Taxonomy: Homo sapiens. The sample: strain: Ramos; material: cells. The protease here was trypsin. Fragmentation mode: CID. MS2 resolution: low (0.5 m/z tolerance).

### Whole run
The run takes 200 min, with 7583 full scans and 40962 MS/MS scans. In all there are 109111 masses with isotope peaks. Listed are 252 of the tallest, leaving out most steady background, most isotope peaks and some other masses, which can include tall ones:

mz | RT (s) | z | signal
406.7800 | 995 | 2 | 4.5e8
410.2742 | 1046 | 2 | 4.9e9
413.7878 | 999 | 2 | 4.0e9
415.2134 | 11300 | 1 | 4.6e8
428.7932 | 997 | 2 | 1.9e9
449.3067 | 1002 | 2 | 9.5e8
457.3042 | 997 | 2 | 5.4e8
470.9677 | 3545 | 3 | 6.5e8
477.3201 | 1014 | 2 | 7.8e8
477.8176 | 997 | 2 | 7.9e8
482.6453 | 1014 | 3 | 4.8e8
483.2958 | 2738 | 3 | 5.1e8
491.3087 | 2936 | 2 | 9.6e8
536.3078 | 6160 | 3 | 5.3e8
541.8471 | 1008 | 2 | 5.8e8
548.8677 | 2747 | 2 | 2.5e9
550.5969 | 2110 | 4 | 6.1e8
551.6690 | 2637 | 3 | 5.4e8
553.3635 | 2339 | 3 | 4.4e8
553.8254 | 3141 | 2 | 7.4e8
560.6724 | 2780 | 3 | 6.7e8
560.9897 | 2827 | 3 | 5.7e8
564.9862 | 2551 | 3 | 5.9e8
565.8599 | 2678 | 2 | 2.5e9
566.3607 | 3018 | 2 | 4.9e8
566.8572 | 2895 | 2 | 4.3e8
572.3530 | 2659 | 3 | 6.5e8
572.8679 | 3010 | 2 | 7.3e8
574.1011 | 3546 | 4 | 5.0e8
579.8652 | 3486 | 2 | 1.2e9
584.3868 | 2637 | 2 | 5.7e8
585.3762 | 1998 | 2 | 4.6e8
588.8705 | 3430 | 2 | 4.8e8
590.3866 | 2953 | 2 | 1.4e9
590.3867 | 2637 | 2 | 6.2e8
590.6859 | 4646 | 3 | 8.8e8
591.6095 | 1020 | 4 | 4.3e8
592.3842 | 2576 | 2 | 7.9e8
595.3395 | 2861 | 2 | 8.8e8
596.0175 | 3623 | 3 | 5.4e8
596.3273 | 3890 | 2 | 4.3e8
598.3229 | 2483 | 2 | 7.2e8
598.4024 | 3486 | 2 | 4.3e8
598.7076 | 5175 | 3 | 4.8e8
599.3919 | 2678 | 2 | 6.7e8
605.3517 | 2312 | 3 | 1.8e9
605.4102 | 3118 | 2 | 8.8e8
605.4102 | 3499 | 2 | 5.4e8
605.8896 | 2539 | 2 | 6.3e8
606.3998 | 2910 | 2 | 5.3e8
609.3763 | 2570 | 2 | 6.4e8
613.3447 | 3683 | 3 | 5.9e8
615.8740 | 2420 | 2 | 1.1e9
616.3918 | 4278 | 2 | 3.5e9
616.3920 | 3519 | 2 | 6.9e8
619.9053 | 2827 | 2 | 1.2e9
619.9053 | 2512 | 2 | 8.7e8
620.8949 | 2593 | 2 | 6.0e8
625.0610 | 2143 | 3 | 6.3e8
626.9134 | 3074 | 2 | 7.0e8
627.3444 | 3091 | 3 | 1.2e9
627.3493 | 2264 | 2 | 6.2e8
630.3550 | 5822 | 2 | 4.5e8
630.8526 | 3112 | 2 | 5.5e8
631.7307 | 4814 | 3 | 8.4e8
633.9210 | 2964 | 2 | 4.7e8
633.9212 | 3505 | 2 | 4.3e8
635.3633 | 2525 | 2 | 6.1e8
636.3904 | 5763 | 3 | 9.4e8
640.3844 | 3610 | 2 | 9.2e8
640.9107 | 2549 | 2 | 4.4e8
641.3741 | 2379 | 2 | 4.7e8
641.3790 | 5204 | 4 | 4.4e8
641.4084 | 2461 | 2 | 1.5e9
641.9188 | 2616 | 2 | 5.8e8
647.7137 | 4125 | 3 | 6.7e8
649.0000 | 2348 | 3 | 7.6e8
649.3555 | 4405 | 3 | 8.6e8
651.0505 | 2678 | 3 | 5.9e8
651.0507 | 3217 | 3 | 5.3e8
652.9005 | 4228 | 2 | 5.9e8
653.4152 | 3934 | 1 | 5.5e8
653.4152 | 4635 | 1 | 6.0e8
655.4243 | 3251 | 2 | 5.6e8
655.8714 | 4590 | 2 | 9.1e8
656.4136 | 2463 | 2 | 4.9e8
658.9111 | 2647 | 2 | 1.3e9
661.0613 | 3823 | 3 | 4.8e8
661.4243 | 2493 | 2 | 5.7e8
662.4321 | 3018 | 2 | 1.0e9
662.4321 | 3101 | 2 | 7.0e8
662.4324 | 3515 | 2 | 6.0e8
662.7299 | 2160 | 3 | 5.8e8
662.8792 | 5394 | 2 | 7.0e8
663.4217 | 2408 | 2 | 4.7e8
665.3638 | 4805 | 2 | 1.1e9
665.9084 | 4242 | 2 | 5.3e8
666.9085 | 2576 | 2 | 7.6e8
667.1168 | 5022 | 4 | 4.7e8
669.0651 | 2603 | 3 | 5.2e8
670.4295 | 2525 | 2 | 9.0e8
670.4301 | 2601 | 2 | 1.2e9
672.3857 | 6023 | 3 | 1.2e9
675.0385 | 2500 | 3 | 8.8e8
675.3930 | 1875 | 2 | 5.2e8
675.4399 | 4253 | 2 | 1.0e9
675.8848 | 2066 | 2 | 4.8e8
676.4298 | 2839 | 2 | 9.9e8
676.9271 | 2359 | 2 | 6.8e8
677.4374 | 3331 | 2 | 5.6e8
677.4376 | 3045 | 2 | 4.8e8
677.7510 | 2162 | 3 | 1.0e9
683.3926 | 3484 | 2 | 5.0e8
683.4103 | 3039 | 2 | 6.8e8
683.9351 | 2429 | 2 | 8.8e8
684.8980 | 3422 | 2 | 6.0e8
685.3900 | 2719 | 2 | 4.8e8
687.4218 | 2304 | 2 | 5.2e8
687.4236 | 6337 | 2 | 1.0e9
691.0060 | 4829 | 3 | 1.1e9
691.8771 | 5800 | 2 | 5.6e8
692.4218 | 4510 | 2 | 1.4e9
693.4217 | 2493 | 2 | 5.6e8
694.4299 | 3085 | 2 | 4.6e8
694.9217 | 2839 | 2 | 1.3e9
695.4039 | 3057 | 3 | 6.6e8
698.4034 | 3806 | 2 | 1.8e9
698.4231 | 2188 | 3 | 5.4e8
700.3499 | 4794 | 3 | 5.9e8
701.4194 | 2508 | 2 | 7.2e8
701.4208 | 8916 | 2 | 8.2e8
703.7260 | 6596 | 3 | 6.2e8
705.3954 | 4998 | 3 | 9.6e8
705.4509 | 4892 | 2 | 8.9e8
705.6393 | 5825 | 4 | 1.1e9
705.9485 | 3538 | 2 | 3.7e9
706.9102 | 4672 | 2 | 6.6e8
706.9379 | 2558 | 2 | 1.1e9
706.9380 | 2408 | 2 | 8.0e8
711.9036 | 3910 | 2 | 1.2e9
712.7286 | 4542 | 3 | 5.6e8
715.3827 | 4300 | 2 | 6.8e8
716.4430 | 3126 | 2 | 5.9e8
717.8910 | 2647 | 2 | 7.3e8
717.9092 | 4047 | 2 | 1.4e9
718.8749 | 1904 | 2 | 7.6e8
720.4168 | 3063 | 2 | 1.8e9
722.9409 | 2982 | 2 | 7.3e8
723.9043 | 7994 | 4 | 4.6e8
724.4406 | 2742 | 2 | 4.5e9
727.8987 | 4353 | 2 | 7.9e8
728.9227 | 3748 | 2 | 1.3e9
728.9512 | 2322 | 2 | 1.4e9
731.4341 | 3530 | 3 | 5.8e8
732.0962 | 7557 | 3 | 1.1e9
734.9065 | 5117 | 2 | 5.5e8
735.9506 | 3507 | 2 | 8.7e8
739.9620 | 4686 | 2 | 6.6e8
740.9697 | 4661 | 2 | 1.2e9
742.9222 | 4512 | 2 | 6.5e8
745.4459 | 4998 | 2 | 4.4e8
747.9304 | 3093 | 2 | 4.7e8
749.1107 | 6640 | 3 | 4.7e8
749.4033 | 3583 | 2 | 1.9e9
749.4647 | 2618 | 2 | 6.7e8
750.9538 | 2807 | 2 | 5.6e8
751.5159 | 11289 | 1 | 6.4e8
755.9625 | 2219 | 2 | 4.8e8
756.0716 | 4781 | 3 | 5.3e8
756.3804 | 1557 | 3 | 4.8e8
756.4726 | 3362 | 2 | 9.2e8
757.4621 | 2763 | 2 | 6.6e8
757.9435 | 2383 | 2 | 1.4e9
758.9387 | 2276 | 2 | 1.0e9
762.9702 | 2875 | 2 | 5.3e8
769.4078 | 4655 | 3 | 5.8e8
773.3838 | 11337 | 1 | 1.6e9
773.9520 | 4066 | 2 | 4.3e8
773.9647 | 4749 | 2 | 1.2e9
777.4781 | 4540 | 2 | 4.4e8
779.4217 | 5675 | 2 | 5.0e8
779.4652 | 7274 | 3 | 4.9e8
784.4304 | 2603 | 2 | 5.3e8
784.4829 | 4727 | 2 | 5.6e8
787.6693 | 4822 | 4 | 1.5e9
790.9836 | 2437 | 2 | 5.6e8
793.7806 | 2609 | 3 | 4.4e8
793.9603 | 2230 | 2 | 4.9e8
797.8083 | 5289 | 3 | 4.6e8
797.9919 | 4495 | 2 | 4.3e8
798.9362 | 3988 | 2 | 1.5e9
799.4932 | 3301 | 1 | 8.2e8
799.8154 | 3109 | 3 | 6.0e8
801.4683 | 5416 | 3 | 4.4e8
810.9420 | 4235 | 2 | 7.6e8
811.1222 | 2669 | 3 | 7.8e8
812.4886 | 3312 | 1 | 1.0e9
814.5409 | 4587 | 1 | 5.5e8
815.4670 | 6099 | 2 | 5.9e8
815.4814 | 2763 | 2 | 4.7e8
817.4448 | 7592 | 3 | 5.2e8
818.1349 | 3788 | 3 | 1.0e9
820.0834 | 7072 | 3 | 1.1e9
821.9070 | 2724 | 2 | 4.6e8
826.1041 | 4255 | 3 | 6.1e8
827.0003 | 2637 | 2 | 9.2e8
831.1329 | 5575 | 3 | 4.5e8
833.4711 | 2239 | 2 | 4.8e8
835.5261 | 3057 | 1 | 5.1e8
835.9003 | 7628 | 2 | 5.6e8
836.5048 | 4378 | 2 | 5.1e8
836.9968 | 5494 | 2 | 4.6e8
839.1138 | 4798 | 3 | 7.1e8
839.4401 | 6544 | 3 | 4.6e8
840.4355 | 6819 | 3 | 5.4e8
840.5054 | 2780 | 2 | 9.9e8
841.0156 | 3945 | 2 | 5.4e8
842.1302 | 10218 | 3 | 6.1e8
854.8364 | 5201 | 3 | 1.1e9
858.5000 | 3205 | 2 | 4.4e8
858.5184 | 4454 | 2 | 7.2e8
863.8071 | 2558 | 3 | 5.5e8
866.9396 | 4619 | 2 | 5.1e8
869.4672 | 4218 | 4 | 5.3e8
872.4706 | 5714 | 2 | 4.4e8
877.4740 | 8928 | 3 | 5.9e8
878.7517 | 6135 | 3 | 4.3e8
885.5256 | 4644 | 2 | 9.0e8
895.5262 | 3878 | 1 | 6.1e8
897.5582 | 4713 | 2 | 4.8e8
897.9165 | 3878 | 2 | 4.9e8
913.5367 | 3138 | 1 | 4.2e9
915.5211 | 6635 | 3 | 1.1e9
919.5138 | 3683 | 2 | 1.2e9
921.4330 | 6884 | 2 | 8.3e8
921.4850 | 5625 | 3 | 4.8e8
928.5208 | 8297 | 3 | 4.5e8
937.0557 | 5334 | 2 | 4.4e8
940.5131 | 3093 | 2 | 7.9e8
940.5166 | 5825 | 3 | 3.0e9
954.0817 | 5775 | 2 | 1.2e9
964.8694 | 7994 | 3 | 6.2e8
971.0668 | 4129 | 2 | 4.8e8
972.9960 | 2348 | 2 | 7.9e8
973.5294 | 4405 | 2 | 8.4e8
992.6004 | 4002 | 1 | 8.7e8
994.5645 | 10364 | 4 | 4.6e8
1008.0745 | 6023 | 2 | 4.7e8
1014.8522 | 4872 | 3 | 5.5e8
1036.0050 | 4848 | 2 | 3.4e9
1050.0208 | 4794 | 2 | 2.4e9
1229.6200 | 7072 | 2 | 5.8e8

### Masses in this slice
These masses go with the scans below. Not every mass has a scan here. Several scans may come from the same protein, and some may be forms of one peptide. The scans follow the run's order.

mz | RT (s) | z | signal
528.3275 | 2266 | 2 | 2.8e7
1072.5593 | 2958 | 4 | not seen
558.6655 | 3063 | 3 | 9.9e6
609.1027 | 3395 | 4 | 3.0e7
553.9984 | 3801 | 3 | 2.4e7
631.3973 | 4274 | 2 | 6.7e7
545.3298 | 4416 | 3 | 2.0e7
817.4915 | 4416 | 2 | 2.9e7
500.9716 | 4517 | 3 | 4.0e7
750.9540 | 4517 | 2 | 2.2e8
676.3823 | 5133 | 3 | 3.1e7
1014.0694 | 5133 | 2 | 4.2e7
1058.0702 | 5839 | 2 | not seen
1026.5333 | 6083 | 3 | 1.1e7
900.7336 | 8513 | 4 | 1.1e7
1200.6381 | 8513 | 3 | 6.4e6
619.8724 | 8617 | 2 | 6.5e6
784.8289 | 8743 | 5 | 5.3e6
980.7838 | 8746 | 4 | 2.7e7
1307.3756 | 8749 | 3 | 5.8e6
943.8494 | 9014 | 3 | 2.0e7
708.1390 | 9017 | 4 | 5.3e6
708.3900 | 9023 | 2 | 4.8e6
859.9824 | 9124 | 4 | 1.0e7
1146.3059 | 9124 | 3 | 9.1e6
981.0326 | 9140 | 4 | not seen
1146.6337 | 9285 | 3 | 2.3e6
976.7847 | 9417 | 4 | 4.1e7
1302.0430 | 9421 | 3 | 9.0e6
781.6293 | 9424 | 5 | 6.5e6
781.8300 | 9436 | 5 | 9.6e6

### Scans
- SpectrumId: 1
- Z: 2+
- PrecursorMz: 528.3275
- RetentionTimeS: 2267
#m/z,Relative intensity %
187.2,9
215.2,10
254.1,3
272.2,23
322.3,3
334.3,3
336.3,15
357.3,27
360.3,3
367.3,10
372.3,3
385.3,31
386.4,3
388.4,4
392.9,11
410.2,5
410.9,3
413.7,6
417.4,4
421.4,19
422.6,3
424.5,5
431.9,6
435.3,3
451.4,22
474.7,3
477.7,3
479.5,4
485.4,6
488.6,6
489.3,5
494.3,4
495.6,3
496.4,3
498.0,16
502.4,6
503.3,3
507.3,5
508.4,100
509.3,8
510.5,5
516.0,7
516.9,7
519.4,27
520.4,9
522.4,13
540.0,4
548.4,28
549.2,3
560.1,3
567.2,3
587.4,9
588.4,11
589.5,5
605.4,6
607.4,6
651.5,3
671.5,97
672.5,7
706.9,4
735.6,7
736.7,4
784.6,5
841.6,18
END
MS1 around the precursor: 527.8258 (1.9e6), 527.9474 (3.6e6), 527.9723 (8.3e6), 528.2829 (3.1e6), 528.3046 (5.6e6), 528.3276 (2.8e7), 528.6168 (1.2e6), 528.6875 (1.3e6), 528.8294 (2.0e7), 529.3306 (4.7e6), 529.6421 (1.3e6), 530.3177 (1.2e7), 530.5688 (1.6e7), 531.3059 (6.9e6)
Possible sequences:
* TLGLYGK(tmtpro) (95%)
Ion assignments: 451.4 = y1 | 508.4 = y2 | 671.5 = y3 | 784.6 = y4 | 392.9 = y4(2+) | 841.6 = y5 | 421.4 = y5(2+) | 215.2 = b2 | 272.2 = b3 | 385.3 = b4 | 548.4 = b5 | 605.4 = b6 | 254.1 = b3-H2O | 367.3 = b4-H2O | 587.4 = b6-H2O | 187.2 = a2 | 357.3 = a4 | 519.4 = prec-H2O(2+) | 386.4 = b4+i | 509.3 = y2+i | 549.2 = b5+i | 672.5 = y3+i

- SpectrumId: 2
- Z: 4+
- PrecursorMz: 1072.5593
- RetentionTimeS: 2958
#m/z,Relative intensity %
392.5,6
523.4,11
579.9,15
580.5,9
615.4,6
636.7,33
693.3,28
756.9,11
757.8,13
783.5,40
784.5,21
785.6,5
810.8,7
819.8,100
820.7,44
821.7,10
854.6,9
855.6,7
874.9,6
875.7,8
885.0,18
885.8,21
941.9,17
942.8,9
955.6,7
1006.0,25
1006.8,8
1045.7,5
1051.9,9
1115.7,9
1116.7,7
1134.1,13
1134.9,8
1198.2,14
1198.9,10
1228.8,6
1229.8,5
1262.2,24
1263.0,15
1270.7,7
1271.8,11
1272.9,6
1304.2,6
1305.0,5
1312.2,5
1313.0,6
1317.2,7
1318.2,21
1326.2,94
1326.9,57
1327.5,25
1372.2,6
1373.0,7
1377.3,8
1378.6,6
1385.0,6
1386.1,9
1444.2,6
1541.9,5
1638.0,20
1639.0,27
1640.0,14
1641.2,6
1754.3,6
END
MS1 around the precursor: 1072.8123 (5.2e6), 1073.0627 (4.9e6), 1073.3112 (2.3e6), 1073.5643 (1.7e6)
Possible sequences: no peptide assigned

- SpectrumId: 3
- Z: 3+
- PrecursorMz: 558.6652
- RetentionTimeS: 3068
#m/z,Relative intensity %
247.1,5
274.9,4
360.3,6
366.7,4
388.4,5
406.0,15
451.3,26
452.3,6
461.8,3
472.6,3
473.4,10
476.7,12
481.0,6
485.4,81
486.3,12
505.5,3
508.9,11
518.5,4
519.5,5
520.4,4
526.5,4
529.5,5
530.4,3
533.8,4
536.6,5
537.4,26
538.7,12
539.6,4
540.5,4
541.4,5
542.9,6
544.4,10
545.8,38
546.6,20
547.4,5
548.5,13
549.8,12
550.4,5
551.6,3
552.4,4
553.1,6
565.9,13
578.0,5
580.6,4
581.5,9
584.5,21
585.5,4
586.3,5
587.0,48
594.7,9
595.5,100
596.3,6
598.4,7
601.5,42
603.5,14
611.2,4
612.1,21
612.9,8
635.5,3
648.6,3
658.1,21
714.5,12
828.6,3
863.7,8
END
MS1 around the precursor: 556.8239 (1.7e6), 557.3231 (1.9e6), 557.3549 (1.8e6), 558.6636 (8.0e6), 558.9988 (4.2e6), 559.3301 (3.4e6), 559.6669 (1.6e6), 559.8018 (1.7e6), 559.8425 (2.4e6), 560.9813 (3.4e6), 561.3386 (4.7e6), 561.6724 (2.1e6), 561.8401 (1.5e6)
Possible sequences:
* DMLLANK(tmtpro)VPAAAR (99%)
Ion assignments: 388.4 = y4 | 485.4 = y5 | 584.5 = y6 | 508.9 = y7(2+) | 565.9 = y8(2+) | 601.5 = y9(2+) | 658.1 = y10(2+) | 714.5 = y11(2+) | 247.1 = b2 | 360.3 = b3 | 473.4 = b4 | 544.4 = b5 | 545.8 = b7(2+) | 595.5 = b8(2+) | 486.3 = y5+i | 585.5 = y6+i

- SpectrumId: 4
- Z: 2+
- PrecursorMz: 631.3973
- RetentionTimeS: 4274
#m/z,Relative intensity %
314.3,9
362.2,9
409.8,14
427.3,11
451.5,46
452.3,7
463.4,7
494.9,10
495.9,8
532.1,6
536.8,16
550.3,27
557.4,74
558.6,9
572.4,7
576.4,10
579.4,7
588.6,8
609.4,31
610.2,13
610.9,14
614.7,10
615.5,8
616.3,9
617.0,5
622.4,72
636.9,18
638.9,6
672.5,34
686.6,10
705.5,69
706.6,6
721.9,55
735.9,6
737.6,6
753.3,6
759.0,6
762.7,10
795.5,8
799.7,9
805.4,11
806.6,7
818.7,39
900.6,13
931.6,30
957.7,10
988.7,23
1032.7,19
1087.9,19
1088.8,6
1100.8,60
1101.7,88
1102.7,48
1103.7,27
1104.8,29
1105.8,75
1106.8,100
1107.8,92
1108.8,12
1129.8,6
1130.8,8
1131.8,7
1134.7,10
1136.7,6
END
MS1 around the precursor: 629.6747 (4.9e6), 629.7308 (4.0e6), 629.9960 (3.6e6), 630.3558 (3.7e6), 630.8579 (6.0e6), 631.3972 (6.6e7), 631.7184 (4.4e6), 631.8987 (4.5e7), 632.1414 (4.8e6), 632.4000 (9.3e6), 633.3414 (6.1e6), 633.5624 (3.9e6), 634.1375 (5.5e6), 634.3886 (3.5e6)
Possible sequences:
* (tmtpro)-GTIEILGVR (99%)
Ion assignments: 557.4 = y5 | 686.6 = y6 | 799.7 = y7 | 900.6 = y8 | 362.2 = b1 | 463.4 = b2 | 576.4 = b3 | 705.5 = b4 | 818.7 = b5 | 931.6 = b6 | 988.7 = b7 | 314.3 = y3-NH3 | 427.3 = y4-NH3 | 622.4 = prec-H2O(2+) | 558.6 = y5+i | 706.6 = b4+i

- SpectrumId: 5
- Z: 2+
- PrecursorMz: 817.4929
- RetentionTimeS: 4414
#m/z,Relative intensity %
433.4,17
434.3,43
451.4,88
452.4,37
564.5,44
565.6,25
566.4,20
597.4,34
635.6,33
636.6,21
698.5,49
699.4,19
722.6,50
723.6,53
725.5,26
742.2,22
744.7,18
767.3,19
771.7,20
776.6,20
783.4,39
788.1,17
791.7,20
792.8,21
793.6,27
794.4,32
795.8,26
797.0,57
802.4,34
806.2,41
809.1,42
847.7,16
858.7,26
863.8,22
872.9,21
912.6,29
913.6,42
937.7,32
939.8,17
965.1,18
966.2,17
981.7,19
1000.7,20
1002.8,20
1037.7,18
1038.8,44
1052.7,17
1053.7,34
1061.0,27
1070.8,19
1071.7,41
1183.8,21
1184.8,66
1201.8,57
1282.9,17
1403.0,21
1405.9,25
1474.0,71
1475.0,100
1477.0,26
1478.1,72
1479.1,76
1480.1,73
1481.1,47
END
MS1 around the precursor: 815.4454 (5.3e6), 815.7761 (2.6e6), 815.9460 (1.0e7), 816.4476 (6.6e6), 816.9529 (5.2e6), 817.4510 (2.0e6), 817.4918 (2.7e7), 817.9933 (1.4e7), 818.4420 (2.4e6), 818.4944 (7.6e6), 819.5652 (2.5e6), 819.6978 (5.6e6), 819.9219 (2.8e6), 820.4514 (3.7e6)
Possible sequences:
* (tmtpro)-EYTLTSALK(tmtpro) (99%)
Ion assignments: 451.4 = y1 | 564.5 = y2 | 635.6 = y3 | 722.6 = y4 | 1037.7 = y7 | 434.3 = b1 | 597.4 = b2 | 698.5 = b3 | 912.6 = b5 | 1070.8 = b7 | 433.4 = y1-H2O | 793.6 = b4-H2O | 981.7 = b6-H2O | 1183.8 = b8 or y8-NH3 | 452.4 = y1+i | 699.4 = b3+i

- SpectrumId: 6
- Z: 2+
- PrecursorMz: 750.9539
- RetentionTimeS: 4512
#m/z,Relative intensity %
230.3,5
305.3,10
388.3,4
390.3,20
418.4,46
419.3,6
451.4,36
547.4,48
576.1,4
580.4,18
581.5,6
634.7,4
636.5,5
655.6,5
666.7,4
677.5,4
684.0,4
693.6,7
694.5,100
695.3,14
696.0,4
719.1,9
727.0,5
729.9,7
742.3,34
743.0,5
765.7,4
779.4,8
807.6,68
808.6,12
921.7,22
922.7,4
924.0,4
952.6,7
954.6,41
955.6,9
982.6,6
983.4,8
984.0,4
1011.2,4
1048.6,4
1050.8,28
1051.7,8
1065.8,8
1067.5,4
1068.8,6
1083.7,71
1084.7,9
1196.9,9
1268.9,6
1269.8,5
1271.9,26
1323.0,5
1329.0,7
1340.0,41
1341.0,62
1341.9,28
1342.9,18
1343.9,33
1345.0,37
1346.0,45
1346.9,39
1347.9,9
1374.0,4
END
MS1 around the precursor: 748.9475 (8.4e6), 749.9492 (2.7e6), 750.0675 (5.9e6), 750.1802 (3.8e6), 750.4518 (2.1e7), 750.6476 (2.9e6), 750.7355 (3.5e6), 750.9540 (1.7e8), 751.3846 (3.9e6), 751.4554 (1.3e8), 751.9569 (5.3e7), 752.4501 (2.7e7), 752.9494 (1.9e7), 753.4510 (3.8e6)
Possible sequences:
* (tmtpro)-IEFINEK(tmtpro) (99%)
Ion assignments: 451.4 = y1 | 580.4 = y2 | 807.6 = y4 | 954.6 = y5 | 1083.7 = y6 | 418.4 = b1 | 547.4 = b2 | 921.7 = b5 | 1050.8 = b6 | 390.3 = a1 | 694.5 = y3 or b3 | 742.3 = prec-H2O(2+) | 419.3 = b1+i | 581.5 = y2+i | 808.6 = y4+i | 922.7 = b5+i | 955.6 = y5+i | 1051.7 = b6+i | 1084.7 = y6+i

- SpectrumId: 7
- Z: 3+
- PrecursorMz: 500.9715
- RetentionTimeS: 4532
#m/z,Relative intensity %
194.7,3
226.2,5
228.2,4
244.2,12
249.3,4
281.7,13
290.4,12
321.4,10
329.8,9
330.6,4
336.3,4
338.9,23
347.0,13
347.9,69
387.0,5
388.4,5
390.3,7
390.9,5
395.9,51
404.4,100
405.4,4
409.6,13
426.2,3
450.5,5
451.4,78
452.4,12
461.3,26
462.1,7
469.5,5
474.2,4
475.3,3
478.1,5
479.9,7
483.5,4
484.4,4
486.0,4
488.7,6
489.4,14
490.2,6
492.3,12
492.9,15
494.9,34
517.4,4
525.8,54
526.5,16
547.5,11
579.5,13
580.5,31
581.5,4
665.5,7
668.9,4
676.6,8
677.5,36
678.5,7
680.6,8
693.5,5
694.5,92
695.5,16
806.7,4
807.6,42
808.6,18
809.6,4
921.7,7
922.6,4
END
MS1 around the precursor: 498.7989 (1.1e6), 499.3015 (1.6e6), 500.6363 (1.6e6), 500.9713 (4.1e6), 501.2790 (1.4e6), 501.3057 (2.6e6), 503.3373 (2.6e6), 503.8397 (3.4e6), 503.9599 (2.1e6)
Same neutral mass as scan 6, at another charge and at about the same time. The peaks in common include scan 6's b2, b5, y1 and y2.
Possible sequences:
* (tmtpro)-IEFINEK(tmtpro) (98%)
Ion assignments: 451.4 = y1 | 580.5 = y2 | 478.1 = y5(2+) | 547.5 = b2 | 921.7 = b5 | 461.3 = b5(2+) | 525.8 = b6(2+) | 347.9 = y3(2+) or b3(2+) | 404.4 = y4(2+) or b4(2+) | 694.5 = y3 or b3 | 807.6 = y4 or b4 | 494.9 = prec-H2O(3+) | 452.4 = y1+i | 581.5 = y2+i | 922.6 = b5+i

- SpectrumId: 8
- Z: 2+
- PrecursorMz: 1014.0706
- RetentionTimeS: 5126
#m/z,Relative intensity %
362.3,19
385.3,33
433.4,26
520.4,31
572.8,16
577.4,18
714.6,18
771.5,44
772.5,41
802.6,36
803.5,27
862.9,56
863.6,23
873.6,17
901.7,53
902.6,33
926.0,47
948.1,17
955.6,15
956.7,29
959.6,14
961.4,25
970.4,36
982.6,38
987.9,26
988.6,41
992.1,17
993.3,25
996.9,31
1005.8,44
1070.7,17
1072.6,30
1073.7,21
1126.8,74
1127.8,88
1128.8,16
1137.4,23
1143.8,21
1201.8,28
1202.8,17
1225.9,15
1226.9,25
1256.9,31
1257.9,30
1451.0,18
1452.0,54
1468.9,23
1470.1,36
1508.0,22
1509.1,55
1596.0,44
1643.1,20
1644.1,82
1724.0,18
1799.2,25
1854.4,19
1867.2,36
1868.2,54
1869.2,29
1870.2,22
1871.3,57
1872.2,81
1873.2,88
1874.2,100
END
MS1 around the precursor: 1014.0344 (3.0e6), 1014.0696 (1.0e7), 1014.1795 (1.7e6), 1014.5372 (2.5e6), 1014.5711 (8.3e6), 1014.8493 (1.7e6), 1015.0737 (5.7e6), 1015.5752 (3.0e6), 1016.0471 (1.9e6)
Possible sequences:
* (tmtpro)-GASGPQVGNALGSLEPLR (99%)
Ion assignments: 385.3 = y3 | 714.6 = y6 | 771.5 = y7 | 955.6 = y9 | 1126.8 = y11 | 1225.9 = y12 | 1451.0 = y14 | 1508.0 = y15 | 362.3 = b1 | 433.4 = b2 | 520.4 = b3 | 577.4 = b4 | 802.6 = b6 | 901.7 = b7 | 1072.6 = b9 | 1143.8 = b10 | 1256.9 = b11 | 1643.1 = b15 | 873.6 = a7 | 902.6 = b7+i | 1073.7 = b9+i | 1257.9 = b11+i

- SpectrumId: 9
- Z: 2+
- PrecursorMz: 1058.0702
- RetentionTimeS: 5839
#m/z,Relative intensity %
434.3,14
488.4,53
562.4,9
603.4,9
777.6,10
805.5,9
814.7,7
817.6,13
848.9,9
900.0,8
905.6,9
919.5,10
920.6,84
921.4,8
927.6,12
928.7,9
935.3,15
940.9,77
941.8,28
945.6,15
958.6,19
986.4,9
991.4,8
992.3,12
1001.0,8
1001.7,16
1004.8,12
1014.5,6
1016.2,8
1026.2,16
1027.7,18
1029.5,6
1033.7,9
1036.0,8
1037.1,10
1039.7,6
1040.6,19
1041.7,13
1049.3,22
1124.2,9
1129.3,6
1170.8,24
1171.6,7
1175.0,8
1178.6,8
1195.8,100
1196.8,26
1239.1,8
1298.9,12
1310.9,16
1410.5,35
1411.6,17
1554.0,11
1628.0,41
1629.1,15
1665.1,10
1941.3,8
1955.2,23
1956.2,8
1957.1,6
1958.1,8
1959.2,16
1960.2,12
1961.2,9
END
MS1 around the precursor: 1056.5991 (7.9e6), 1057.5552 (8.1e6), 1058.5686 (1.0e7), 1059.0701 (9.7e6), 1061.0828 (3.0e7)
Possible sequences:
* (tmtpro)-EQGWDHIQTIDSLLR (99%)
Ion assignments: 488.4 = y4 | 603.4 = y5 | 817.6 = y7 | 945.6 = y8 | 1195.8 = y10 | 1310.9 = y11 | 1554.0 = y13 | 434.3 = b1 | 562.4 = b2 | 805.5 = b4 | 920.6 = b5 | 1170.8 = b7 | 1298.9 = b8 | 1628.0 = b11 | 814.7 = b11(2+) | 1941.3 = b14 | 927.6 = y8-H2O | 1178.6 = y10-NH3 | 1039.7 = b6-H2O | 1040.6 = b6-NH3 | 1029.5 = a6 | 777.6 = a4 or y13(2+) | 1049.3 = prec-H2O(2+) | 921.4 = b5+i | 1171.6 = b7+i | 1196.8 = y10+i | 1629.1 = b11+i

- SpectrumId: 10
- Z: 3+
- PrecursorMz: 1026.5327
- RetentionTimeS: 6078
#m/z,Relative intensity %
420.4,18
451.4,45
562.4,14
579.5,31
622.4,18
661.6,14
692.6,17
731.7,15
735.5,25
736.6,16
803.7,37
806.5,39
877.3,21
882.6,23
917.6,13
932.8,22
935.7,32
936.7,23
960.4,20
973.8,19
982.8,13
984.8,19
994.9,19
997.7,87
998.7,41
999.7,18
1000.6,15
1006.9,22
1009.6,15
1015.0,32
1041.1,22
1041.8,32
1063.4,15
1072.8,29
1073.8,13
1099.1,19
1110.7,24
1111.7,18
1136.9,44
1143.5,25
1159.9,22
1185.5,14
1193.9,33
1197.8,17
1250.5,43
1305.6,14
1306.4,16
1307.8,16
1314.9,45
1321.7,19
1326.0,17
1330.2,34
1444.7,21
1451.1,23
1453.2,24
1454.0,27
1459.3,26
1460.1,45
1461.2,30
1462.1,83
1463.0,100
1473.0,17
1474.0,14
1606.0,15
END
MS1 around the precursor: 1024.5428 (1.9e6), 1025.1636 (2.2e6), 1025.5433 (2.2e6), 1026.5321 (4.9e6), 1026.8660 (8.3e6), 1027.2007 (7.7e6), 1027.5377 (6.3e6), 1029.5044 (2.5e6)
Possible sequences:
* (tmtpro)-DTTLFDLSQFGSSNTSHENLQK(tmtpro) (99%)
Ion assignments: 451.4 = y1 | 579.5 = y2 | 692.6 = y3 | 806.5 = y4 | 935.7 = y5 | 1072.8 = y6 | 1159.9 = y7 | 731.7 = y10(2+) | 1606.0 = y12 | 803.7 = y12(2+) | 877.3 = y13(2+) | 984.8 = y15(2+) | 1041.1 = y16(2+) | 420.4 = b1 | 622.4 = b3 | 735.5 = b4 | 882.6 = b5 | 997.7 = b6 | 1110.7 = b7 | 1197.8 = b8 | 960.4 = b15(2+) | 1136.9 = b18(2+) | 1193.9 = b19(2+) | 1250.5 = b20(2+) | 917.6 = y5-H2O | 1307.8 = b9-H2O | 936.7 = y5+i | 998.7 = b6+i | 1073.8 = y6+i | 1111.7 = b7+i

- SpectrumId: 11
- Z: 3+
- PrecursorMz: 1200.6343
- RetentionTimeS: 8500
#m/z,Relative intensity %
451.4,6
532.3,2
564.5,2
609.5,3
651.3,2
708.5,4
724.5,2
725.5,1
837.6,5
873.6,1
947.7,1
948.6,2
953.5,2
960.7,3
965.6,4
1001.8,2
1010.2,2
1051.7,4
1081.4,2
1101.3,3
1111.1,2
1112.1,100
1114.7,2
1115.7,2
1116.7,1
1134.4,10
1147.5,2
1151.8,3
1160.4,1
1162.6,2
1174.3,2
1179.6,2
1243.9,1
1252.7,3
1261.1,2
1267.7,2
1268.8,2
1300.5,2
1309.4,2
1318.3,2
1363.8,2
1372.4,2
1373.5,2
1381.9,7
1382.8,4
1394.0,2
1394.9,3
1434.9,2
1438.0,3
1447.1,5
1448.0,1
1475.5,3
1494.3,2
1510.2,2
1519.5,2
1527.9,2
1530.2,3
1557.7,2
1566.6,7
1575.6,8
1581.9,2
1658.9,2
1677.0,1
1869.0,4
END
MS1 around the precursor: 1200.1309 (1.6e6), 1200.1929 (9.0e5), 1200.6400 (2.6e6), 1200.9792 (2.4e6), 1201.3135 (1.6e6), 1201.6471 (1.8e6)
Possible sequences:
* MLLADQGQSWK(tmtpro)EEVVTVETWQEGSLK(tmtpro) (90%)
Ion assignments: 451.4 = y1 | 708.5 = y4 | 837.6 = y5 | 965.6 = y6 | 1151.8 = y7 | 1252.7 = y8 | 1381.9 = y9 | 1581.9 = y11 | 960.7 = b14(2+) | 1010.2 = b15(2+) | 1447.1 = b22(2+) | 1475.5 = b23(2+) | 1575.6 = b25(2+) | 948.6 = y6-NH3 | 1051.7 = b16-H2O(2+) | 1101.3 = b17-H2O(2+) | 1309.4 = b20-H2O(2+) | 1382.8 = y9+i

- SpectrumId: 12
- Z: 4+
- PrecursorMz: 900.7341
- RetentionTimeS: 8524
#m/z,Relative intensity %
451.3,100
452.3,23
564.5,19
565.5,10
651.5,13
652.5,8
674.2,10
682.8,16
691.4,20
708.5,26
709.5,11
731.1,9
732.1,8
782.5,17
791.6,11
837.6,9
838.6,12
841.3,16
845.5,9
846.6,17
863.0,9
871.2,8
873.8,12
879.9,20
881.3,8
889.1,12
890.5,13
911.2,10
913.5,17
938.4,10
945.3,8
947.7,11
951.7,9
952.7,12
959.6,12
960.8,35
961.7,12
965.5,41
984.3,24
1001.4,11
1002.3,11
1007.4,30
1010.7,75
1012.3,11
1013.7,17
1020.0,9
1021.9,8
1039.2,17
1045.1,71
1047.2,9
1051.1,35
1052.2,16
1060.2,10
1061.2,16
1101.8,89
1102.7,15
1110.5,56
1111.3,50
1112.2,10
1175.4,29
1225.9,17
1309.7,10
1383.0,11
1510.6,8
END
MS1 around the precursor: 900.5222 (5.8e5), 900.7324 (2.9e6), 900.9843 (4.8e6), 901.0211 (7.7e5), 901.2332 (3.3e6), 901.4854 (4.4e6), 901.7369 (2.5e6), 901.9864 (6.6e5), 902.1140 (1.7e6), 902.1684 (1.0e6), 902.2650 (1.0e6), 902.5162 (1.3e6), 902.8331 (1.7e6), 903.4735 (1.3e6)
Same neutral mass as scan 11, at another charge and at about the same time. Recurring here: scan 11's b14(2+), y1, y4, y5 and y6.
Possible sequences:
* MLLADQGQSWK(tmtpro)EEVVTVETWQEGSLK(tmtpro) (99%)
Ion assignments: 451.3 = y1 | 564.5 = y2 | 651.5 = y3 | 708.5 = y4 | 837.6 = y5 | 965.5 = y6 | 791.6 = y11(2+) | 890.5 = y13(2+) | 846.6 = b12(2+) | 911.2 = b13(2+) | 960.8 = b14(2+) | 1110.5 = b17(2+) | 947.7 = y6-H2O | 951.7 = b14-H2O(2+) | 691.4 = y4-NH3 or y9(2+) | 452.3 = y1+i | 709.5 = y4+i

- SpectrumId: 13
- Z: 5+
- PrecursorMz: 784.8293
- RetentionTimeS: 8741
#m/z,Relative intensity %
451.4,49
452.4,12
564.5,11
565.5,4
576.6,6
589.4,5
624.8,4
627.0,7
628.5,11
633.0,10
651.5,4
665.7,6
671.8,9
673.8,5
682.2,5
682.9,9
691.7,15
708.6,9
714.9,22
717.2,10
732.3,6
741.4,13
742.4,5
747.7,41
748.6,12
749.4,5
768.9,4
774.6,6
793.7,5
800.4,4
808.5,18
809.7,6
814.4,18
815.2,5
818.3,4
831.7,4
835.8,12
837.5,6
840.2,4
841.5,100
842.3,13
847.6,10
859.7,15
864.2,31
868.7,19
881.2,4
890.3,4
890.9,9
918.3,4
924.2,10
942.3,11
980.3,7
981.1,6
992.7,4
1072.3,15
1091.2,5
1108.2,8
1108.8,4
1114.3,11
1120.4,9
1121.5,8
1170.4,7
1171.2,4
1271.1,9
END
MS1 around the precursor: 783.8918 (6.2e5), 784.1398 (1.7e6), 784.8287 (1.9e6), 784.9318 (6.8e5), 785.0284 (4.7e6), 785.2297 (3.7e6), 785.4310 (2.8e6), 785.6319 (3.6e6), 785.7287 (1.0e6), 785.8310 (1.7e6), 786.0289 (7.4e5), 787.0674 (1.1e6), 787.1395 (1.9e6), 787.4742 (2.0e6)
Relative to scan 12, this peptide measures about 320.20 Da heavier. Shared peaks include scan 12's y1, y2, y3, y4, y5 and y13(2+).
Possible sequences:
* (tmtpro)-M(ox)LLADQGQSWK(tmtpro)EEVVTVETWQEGSLK(tmtpro) (99%)
Ion assignments: 451.4 = y1 | 564.5 = y2 | 651.5 = y3 | 708.6 = y4 | 837.5 = y5 | 576.6 = y7(2+) | 627.0 = y8(2+) | 890.9 = y13(2+) | 992.7 = b6 | 633.0 = b9(2+) | 942.3 = b11(2+) | 1170.4 = b15(2+)

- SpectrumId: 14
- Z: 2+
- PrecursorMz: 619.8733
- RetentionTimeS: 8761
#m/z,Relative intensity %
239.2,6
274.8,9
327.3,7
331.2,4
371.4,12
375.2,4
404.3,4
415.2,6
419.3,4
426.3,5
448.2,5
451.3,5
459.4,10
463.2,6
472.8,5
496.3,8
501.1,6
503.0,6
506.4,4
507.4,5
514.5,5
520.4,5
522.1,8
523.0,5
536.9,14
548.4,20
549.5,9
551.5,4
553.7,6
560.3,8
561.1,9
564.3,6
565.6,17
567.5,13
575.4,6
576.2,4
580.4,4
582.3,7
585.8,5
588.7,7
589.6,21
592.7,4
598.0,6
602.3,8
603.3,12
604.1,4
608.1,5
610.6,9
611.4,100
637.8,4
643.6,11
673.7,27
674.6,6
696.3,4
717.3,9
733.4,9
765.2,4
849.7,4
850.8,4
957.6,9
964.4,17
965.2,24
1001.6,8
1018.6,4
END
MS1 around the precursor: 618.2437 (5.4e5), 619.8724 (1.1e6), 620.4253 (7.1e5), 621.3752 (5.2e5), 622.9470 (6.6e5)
Possible sequences: none found

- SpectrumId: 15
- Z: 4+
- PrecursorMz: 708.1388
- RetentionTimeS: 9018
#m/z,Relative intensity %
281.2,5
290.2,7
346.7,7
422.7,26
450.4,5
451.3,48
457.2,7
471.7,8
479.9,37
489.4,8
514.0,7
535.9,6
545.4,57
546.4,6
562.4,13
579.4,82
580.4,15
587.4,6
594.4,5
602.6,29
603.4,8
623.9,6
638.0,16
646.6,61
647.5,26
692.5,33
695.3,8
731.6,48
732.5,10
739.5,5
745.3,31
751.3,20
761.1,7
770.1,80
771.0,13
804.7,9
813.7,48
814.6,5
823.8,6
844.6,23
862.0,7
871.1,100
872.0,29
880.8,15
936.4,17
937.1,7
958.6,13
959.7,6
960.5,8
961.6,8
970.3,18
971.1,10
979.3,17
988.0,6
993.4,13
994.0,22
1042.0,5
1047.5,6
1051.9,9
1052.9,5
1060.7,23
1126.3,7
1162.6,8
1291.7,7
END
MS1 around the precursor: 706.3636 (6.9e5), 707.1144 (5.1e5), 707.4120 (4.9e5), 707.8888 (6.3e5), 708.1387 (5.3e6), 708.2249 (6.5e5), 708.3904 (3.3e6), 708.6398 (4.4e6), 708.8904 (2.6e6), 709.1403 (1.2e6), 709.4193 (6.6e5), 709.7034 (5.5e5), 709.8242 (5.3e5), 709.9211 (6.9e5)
Possible sequences:
* (tmtpro)-ALIELNMDSPEELQSYIQK(tmtpro) (99%)
Ion assignments: 451.3 = y1 | 579.4 = y2 | 290.2 = y2(2+) | 692.5 = y3 | 346.7 = y3(2+) | 535.9 = y6(2+) | 770.1 = y10(2+) | 813.7 = y11(2+) | 871.1 = y12(2+) | 993.4 = y14(2+) | 489.4 = b2 | 602.6 = b3 | 731.6 = b4 | 844.6 = b5 | 958.6 = b6 | 479.9 = b6(2+) | 545.4 = b7(2+) | 1291.7 = b9 | 646.6 = b9(2+) | 695.3 = b10(2+) | 880.8 = b13(2+) | 988.0 = b15(2+) | 1126.3 = b17(2+) | 562.4 = y2-NH3 | 761.1 = y10-H2O(2+) | 804.7 = y11-H2O(2+) | 862.0 = y12-H2O(2+) | 979.3 = b15-H2O(2+) | 1060.7 = b16-H2O(2+) | 580.4 = y2+i | 732.5 = b4+i | 959.7 = b6+i

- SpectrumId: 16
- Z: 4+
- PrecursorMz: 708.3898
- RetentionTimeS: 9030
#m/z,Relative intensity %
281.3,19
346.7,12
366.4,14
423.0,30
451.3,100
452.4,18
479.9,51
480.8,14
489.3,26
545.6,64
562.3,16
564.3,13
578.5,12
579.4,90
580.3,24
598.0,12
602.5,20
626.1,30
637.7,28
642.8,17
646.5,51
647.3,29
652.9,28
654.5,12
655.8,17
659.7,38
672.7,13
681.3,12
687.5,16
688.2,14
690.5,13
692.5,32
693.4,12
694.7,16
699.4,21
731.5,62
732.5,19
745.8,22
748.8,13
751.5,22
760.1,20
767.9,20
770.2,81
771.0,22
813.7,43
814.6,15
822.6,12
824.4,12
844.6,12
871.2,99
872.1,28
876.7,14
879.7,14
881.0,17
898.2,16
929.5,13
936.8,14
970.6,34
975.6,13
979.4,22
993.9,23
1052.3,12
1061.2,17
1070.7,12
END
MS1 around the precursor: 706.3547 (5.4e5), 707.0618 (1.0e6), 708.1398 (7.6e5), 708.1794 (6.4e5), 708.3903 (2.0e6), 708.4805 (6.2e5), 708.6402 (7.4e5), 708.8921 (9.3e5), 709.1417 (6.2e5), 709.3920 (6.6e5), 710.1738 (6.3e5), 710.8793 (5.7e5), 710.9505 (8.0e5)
Possible sequences:
* (tmtpro)-ALIELNMDSPEELQSYIQK(tmtpro) selected as M+1 (98%)
Ion assignments: 451.3 = y1 | 579.4 = y2 | 692.5 = y3 | 346.7 = y3(2+) | 1070.7 = y6 | 770.2 = y10(2+) | 813.7 = y11(2+) | 871.2 = y12(2+) | 936.8 = y13(2+) | 489.3 = b2 | 602.5 = b3 | 731.5 = b4 | 844.6 = b5 | 646.5 = b9(2+) | 824.4 = b12(2+) | 562.3 = y2-NH3 | 452.4 = y1+i | 580.3 = y2+i | 693.4 = y3+i | 732.5 = b4+i

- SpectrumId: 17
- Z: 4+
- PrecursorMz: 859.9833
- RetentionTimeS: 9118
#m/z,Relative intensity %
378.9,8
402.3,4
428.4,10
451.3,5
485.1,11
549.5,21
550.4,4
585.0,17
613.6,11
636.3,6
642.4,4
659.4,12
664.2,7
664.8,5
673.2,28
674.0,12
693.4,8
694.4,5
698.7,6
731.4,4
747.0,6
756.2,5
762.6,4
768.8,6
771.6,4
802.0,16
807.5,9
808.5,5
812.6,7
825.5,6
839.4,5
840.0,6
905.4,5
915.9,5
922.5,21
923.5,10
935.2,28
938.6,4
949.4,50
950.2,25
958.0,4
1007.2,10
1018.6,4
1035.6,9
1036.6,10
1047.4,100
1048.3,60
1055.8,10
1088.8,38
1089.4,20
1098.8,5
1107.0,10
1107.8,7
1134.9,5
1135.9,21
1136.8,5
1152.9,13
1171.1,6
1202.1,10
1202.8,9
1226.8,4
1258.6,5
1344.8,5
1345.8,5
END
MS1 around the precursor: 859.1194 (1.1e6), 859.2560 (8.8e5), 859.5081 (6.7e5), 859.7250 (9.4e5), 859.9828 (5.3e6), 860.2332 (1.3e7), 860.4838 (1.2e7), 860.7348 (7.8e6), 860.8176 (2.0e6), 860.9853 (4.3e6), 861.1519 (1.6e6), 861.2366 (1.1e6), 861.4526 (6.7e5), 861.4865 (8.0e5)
Possible sequences:
* (tmtpro)-AAPDPVLEAGPVAHGPLPVPLVLDNGSFQVR (90%)
Ion assignments: 402.3 = y3 | 549.5 = y4 | 636.3 = y5 | 693.4 = y6 | 807.5 = y7 | 922.5 = y8 | 1035.6 = y9 | 1344.8 = y12 | 1107.0 = y21(2+) | 1171.1 = y23(2+) | 659.4 = b4 | 428.4 = b6(2+) | 485.1 = b7(2+) | 585.0 = b9(2+) | 613.6 = b10(2+) | 949.4 = b17(2+) | 1047.4 = b19(2+) | 1202.1 = b22(2+) | 905.4 = y8-NH3 | 1018.6 = y9-NH3 | 673.2 = y12(2+) or y19(3+) | 550.4 = y4+i | 694.4 = y6+i | 808.5 = y7+i | 923.5 = y8+i

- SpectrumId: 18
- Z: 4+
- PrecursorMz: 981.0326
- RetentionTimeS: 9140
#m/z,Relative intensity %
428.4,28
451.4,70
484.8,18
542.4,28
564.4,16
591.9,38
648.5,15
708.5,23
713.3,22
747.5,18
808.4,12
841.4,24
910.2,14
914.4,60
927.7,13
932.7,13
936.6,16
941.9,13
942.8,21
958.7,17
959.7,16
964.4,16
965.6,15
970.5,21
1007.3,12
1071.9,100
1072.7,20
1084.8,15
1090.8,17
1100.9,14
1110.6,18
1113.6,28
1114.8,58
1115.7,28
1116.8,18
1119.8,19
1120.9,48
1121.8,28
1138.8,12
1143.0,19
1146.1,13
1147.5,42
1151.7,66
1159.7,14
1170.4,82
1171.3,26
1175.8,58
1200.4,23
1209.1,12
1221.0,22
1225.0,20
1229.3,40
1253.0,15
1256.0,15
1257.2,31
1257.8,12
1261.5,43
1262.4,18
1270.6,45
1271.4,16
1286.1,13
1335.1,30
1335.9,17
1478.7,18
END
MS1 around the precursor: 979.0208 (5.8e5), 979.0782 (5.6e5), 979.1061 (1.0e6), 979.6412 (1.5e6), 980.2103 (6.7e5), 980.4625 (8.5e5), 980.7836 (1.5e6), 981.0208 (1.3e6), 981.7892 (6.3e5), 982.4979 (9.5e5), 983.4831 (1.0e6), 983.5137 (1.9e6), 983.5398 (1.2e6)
Possible sequences:
* (tmtpro)-M(ox)LLADQ(deam)GQSWK(tmtpro)EEVVTVETWQEGSLK(tmtpro) (40%)
* (tmtpro)-M(ox)LLADQGQ(deam)SWK(tmtpro)EEVVTVETWQEGSLK(tmtpro) (40%)
* (tmtpro)-M(ox)LLADQGQSWK(tmtpro)EEVVTVETWQEGSLK(tmtpro) selected as M+1 (5%)
Ion assignments for the first candidate: 451.4 = y1 | 564.4 = y2 | 708.5 = y4 | 1151.7 = y7 | 1119.8 = y24(3+) | 942.8 = b11(2+) | 1007.3 = b12(2+) | 1071.9 = b13(2+) | 1120.9 = b14(2+) | 1170.4 = b15(2+) | 1270.6 = b17(2+) | 1335.1 = b18(2+)

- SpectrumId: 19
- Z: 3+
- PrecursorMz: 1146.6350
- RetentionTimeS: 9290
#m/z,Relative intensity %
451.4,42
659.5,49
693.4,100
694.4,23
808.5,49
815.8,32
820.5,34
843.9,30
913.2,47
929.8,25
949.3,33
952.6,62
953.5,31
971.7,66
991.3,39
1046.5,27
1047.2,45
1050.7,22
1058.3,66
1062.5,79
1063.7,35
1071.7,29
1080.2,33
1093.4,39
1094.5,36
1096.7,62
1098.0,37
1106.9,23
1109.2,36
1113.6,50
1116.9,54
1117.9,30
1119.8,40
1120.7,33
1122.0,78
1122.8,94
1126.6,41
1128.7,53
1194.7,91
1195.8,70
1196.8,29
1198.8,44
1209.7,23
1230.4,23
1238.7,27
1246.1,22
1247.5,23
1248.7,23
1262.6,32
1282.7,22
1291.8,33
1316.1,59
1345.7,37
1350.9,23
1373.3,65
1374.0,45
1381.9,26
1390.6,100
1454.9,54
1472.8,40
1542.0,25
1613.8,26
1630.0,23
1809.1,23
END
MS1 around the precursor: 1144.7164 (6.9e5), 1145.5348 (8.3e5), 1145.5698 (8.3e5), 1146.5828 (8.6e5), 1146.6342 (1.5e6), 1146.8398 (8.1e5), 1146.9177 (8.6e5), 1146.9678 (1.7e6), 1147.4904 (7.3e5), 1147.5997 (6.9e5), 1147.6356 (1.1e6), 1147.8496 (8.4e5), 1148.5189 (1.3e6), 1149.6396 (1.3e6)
Against scan 17, this peptide measures about 0.98 Da heavier. Recurring here: scan 17's b4, b17(2+), b19(2+) and y6.
Possible sequences:
* (tmtpro)-AAPDPVLEAGPVAHGPLPVPLVLDN(deam)GSFQVR (85%)
Ion assignments: 693.4 = y6 | 808.5 = y7 | 1345.7 = y12 | 1542.0 = y14 | 1809.1 = y17 | 1390.6 = y27(2+) | 659.5 = b4 | 1630.0 = b14 | 815.8 = b14(2+) | 843.9 = b15(2+) | 949.3 = b17(2+) | 1047.2 = b19(2+) | 1316.1 = b24(2+) | 1373.3 = b25(2+) | 694.4 = y6+i

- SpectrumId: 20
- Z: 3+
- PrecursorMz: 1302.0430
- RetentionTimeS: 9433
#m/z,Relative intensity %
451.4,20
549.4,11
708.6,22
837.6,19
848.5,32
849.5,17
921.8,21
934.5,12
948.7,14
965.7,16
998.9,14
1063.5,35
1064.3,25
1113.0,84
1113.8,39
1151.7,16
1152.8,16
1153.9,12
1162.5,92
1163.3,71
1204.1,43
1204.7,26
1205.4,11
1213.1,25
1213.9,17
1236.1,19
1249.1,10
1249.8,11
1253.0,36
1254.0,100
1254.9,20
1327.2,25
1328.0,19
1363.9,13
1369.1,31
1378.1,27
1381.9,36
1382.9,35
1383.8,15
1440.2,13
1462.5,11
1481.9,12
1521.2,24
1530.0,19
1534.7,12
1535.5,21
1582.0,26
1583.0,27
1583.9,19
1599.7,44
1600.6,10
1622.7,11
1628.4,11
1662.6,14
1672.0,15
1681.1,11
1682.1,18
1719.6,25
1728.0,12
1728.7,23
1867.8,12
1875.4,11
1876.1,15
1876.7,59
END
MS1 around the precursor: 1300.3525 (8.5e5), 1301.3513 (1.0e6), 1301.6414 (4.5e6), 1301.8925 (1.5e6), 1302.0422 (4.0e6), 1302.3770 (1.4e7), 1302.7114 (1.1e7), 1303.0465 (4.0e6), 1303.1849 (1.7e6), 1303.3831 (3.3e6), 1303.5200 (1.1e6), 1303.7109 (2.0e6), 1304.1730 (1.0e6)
Compared with scan 12, this peptide measures about 304.20 Da heavier. Shared peaks include that scan's y1, y4, y5 and y6. Shifted by that mass, divided by the ion's charge: that scan's b12(2+) to 998.9, b13(2+) to 1063.5, b14(2+) to 1113.0.
Possible sequences:
* (tmtpro)-MLLADQGQSWK(tmtpro)EEVVTVETWQEGSLK(tmtpro) (99%)
Ion assignments: 451.4 = y1 | 708.6 = y4 | 837.6 = y5 | 965.7 = y6 | 1151.7 = y7 | 1253.0 = y8 | 1381.9 = y9 | 1582.0 = y11 | 1681.1 = y12 | 1236.1 = y16(2+) | 549.4 = b2 | 848.5 = b5 | 934.5 = b11(2+) | 998.9 = b12(2+) | 1063.5 = b13(2+) | 1113.0 = b14(2+) | 1162.5 = b15(2+) | 1213.1 = b16(2+) | 1534.7 = b21(2+) | 1204.1 = b16-H2O(2+) | 948.7 = y6-NH3 or a6 | 849.5 = b5+i | 1382.9 = y9+i | 1583.0 = y11+i

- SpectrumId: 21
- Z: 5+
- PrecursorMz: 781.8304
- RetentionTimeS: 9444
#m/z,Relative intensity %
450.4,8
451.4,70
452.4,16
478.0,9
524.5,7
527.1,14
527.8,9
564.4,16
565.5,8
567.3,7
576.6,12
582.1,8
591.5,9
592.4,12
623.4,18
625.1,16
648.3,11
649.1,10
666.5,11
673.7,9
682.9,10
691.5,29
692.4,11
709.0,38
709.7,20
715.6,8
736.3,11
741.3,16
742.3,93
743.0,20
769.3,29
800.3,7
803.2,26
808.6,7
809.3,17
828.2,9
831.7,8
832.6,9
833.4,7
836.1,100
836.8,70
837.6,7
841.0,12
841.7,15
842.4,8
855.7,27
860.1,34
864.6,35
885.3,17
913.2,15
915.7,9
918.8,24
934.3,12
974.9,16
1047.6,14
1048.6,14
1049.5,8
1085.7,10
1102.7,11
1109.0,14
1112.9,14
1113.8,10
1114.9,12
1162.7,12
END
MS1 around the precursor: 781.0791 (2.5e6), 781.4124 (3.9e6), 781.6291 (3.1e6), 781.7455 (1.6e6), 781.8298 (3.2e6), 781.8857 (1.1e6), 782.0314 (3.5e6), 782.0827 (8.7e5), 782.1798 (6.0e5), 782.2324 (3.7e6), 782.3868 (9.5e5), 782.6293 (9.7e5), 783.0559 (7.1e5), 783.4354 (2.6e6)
Possible sequences:
* (tmtpro)-MLLADQGQSWK(tmtpro)EEVVTVETWQEGSLK(tmtpro) selected as M+1 (55%)
Ion assignments: 451.4 = y1 | 564.4 = y2 | 576.6 = y7(2+) | 934.3 = b11(2+) | 1112.9 = b14(2+) | 691.5 = y9(2+) or y4-NH3 | 452.4 = y1+i

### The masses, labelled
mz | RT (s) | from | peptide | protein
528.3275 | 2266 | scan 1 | TLGLYGK(tmtpro) | GSTP1 (or a close relative)
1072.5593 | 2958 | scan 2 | unknown | -
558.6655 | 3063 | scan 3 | DMLLANK(tmtpro)VPAAAR | RPLP0P6 (or a close relative)
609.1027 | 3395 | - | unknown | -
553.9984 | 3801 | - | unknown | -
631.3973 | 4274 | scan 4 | (tmtpro)-GTIEILGVR | a variant or close relative of RPLP0P6
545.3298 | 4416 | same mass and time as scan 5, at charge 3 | (tmtpro)-EYTLTSALK(tmtpro) | AMMECR1 (or a close relative)
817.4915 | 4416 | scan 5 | (tmtpro)-EYTLTSALK(tmtpro) | AMMECR1 (or a close relative)
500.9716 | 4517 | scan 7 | (tmtpro)-IEFINEK(tmtpro) | AMMECR1 (or a close relative)
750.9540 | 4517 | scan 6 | (tmtpro)-IEFINEK(tmtpro) | AMMECR1 (or a close relative)
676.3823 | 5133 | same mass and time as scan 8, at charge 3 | (tmtpro)-GASGPQVGNALGSLEPLR | ACTR5
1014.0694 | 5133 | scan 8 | (tmtpro)-GASGPQVGNALGSLEPLR | ACTR5
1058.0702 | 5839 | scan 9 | (tmtpro)-EQGWDHIQTIDSLLR | AMMECR1
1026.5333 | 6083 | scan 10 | (tmtpro)-DTTLFDLSQFGSSNTSHENLQK(tmtpro) | MSH3
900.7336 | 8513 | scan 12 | MLLADQGQSWK(tmtpro)EEVVTVETWQEGSLK(tmtpro) | GSTP1
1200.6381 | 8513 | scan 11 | MLLADQGQSWK(tmtpro)EEVVTVETWQEGSLK(tmtpro) | GSTP1
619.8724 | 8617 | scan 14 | unknown | -
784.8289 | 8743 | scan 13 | (tmtpro)-M(ox)LLADQGQSWK(tmtpro)EEVVTVETWQEGSLK(tmtpro) | GSTP1
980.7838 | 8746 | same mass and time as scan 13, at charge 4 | (tmtpro)-M(ox)LLADQGQSWK(tmtpro)EEVVTVETWQEGSLK(tmtpro) | GSTP1
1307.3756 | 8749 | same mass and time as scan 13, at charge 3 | (tmtpro)-M(ox)LLADQGQSWK(tmtpro)EEVVTVETWQEGSLK(tmtpro) | GSTP1
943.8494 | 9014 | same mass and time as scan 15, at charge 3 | (tmtpro)-ALIELNMDSPEELQSYIQK(tmtpro) | ACTR5
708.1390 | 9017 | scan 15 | (tmtpro)-ALIELNMDSPEELQSYIQK(tmtpro) | ACTR5
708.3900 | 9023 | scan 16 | (tmtpro)-ALIELNMDSPEELQSYIQK(tmtpro) selected as M+1 | ACTR5
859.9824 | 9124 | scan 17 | (tmtpro)-AAPDPVLEAGPVAHGPLPVPLVLDNGSFQVR | ACTR5
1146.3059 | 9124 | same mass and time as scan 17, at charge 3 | (tmtpro)-AAPDPVLEAGPVAHGPLPVPLVLDNGSFQVR | ACTR5
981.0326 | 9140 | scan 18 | (tmtpro)-M(ox)LLADQ(deam)GQSWK(tmtpro)EEVVTVETWQEGSLK(tmtpro) (modification uncertain) | GSTP1
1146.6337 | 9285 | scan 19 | (tmtpro)-AAPDPVLEAGPVAHGPLPVPLVLDN(deam)GSFQVR | ACTR5
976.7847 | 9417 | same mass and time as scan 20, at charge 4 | (tmtpro)-MLLADQGQSWK(tmtpro)EEVVTVETWQEGSLK(tmtpro) | GSTP1
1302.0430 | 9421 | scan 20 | (tmtpro)-MLLADQGQSWK(tmtpro)EEVVTVETWQEGSLK(tmtpro) | GSTP1
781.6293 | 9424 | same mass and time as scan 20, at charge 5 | (tmtpro)-MLLADQGQSWK(tmtpro)EEVVTVETWQEGSLK(tmtpro) | GSTP1
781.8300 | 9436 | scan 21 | (tmtpro)-MLLADQGQSWK(tmtpro)EEVVTVETWQEGSLK(tmtpro) selected as M+1 (uncertain) | GSTP1, if the peptide is right

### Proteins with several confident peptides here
- Scans 1, 11, 12, 13, 18 and 20: 2 peptides of Glutathione S-transferase P (GSTP1, P09211). These scans cover residues 20-45 and 76-82 of its 210 residues. 1 of the peptides could also come from a close relative. Scan 21 may belong here too.
- Scans 3 and 4: 2 peptides of Putative ribosomal protein uL10-like (RPLP0P6, Q8NHW5) or of its close relatives.
- Scans 5, 6, 7 and 9: 3 peptides of Nuclear protein AMMECR1 (AMMECR1, Q9Y4X0). These scans cover residues 190-198, 241-247 and 262-276 of its 333 residues. 2 of the peptides could also come from a close relative.
- Scans 8, 15, 16, 17 and 19: 3 peptides of Actin-related protein 5 (ACTR5, Q9H9F9). These scans cover residues 13-43, 74-91 and 345-363 of its 607 residues.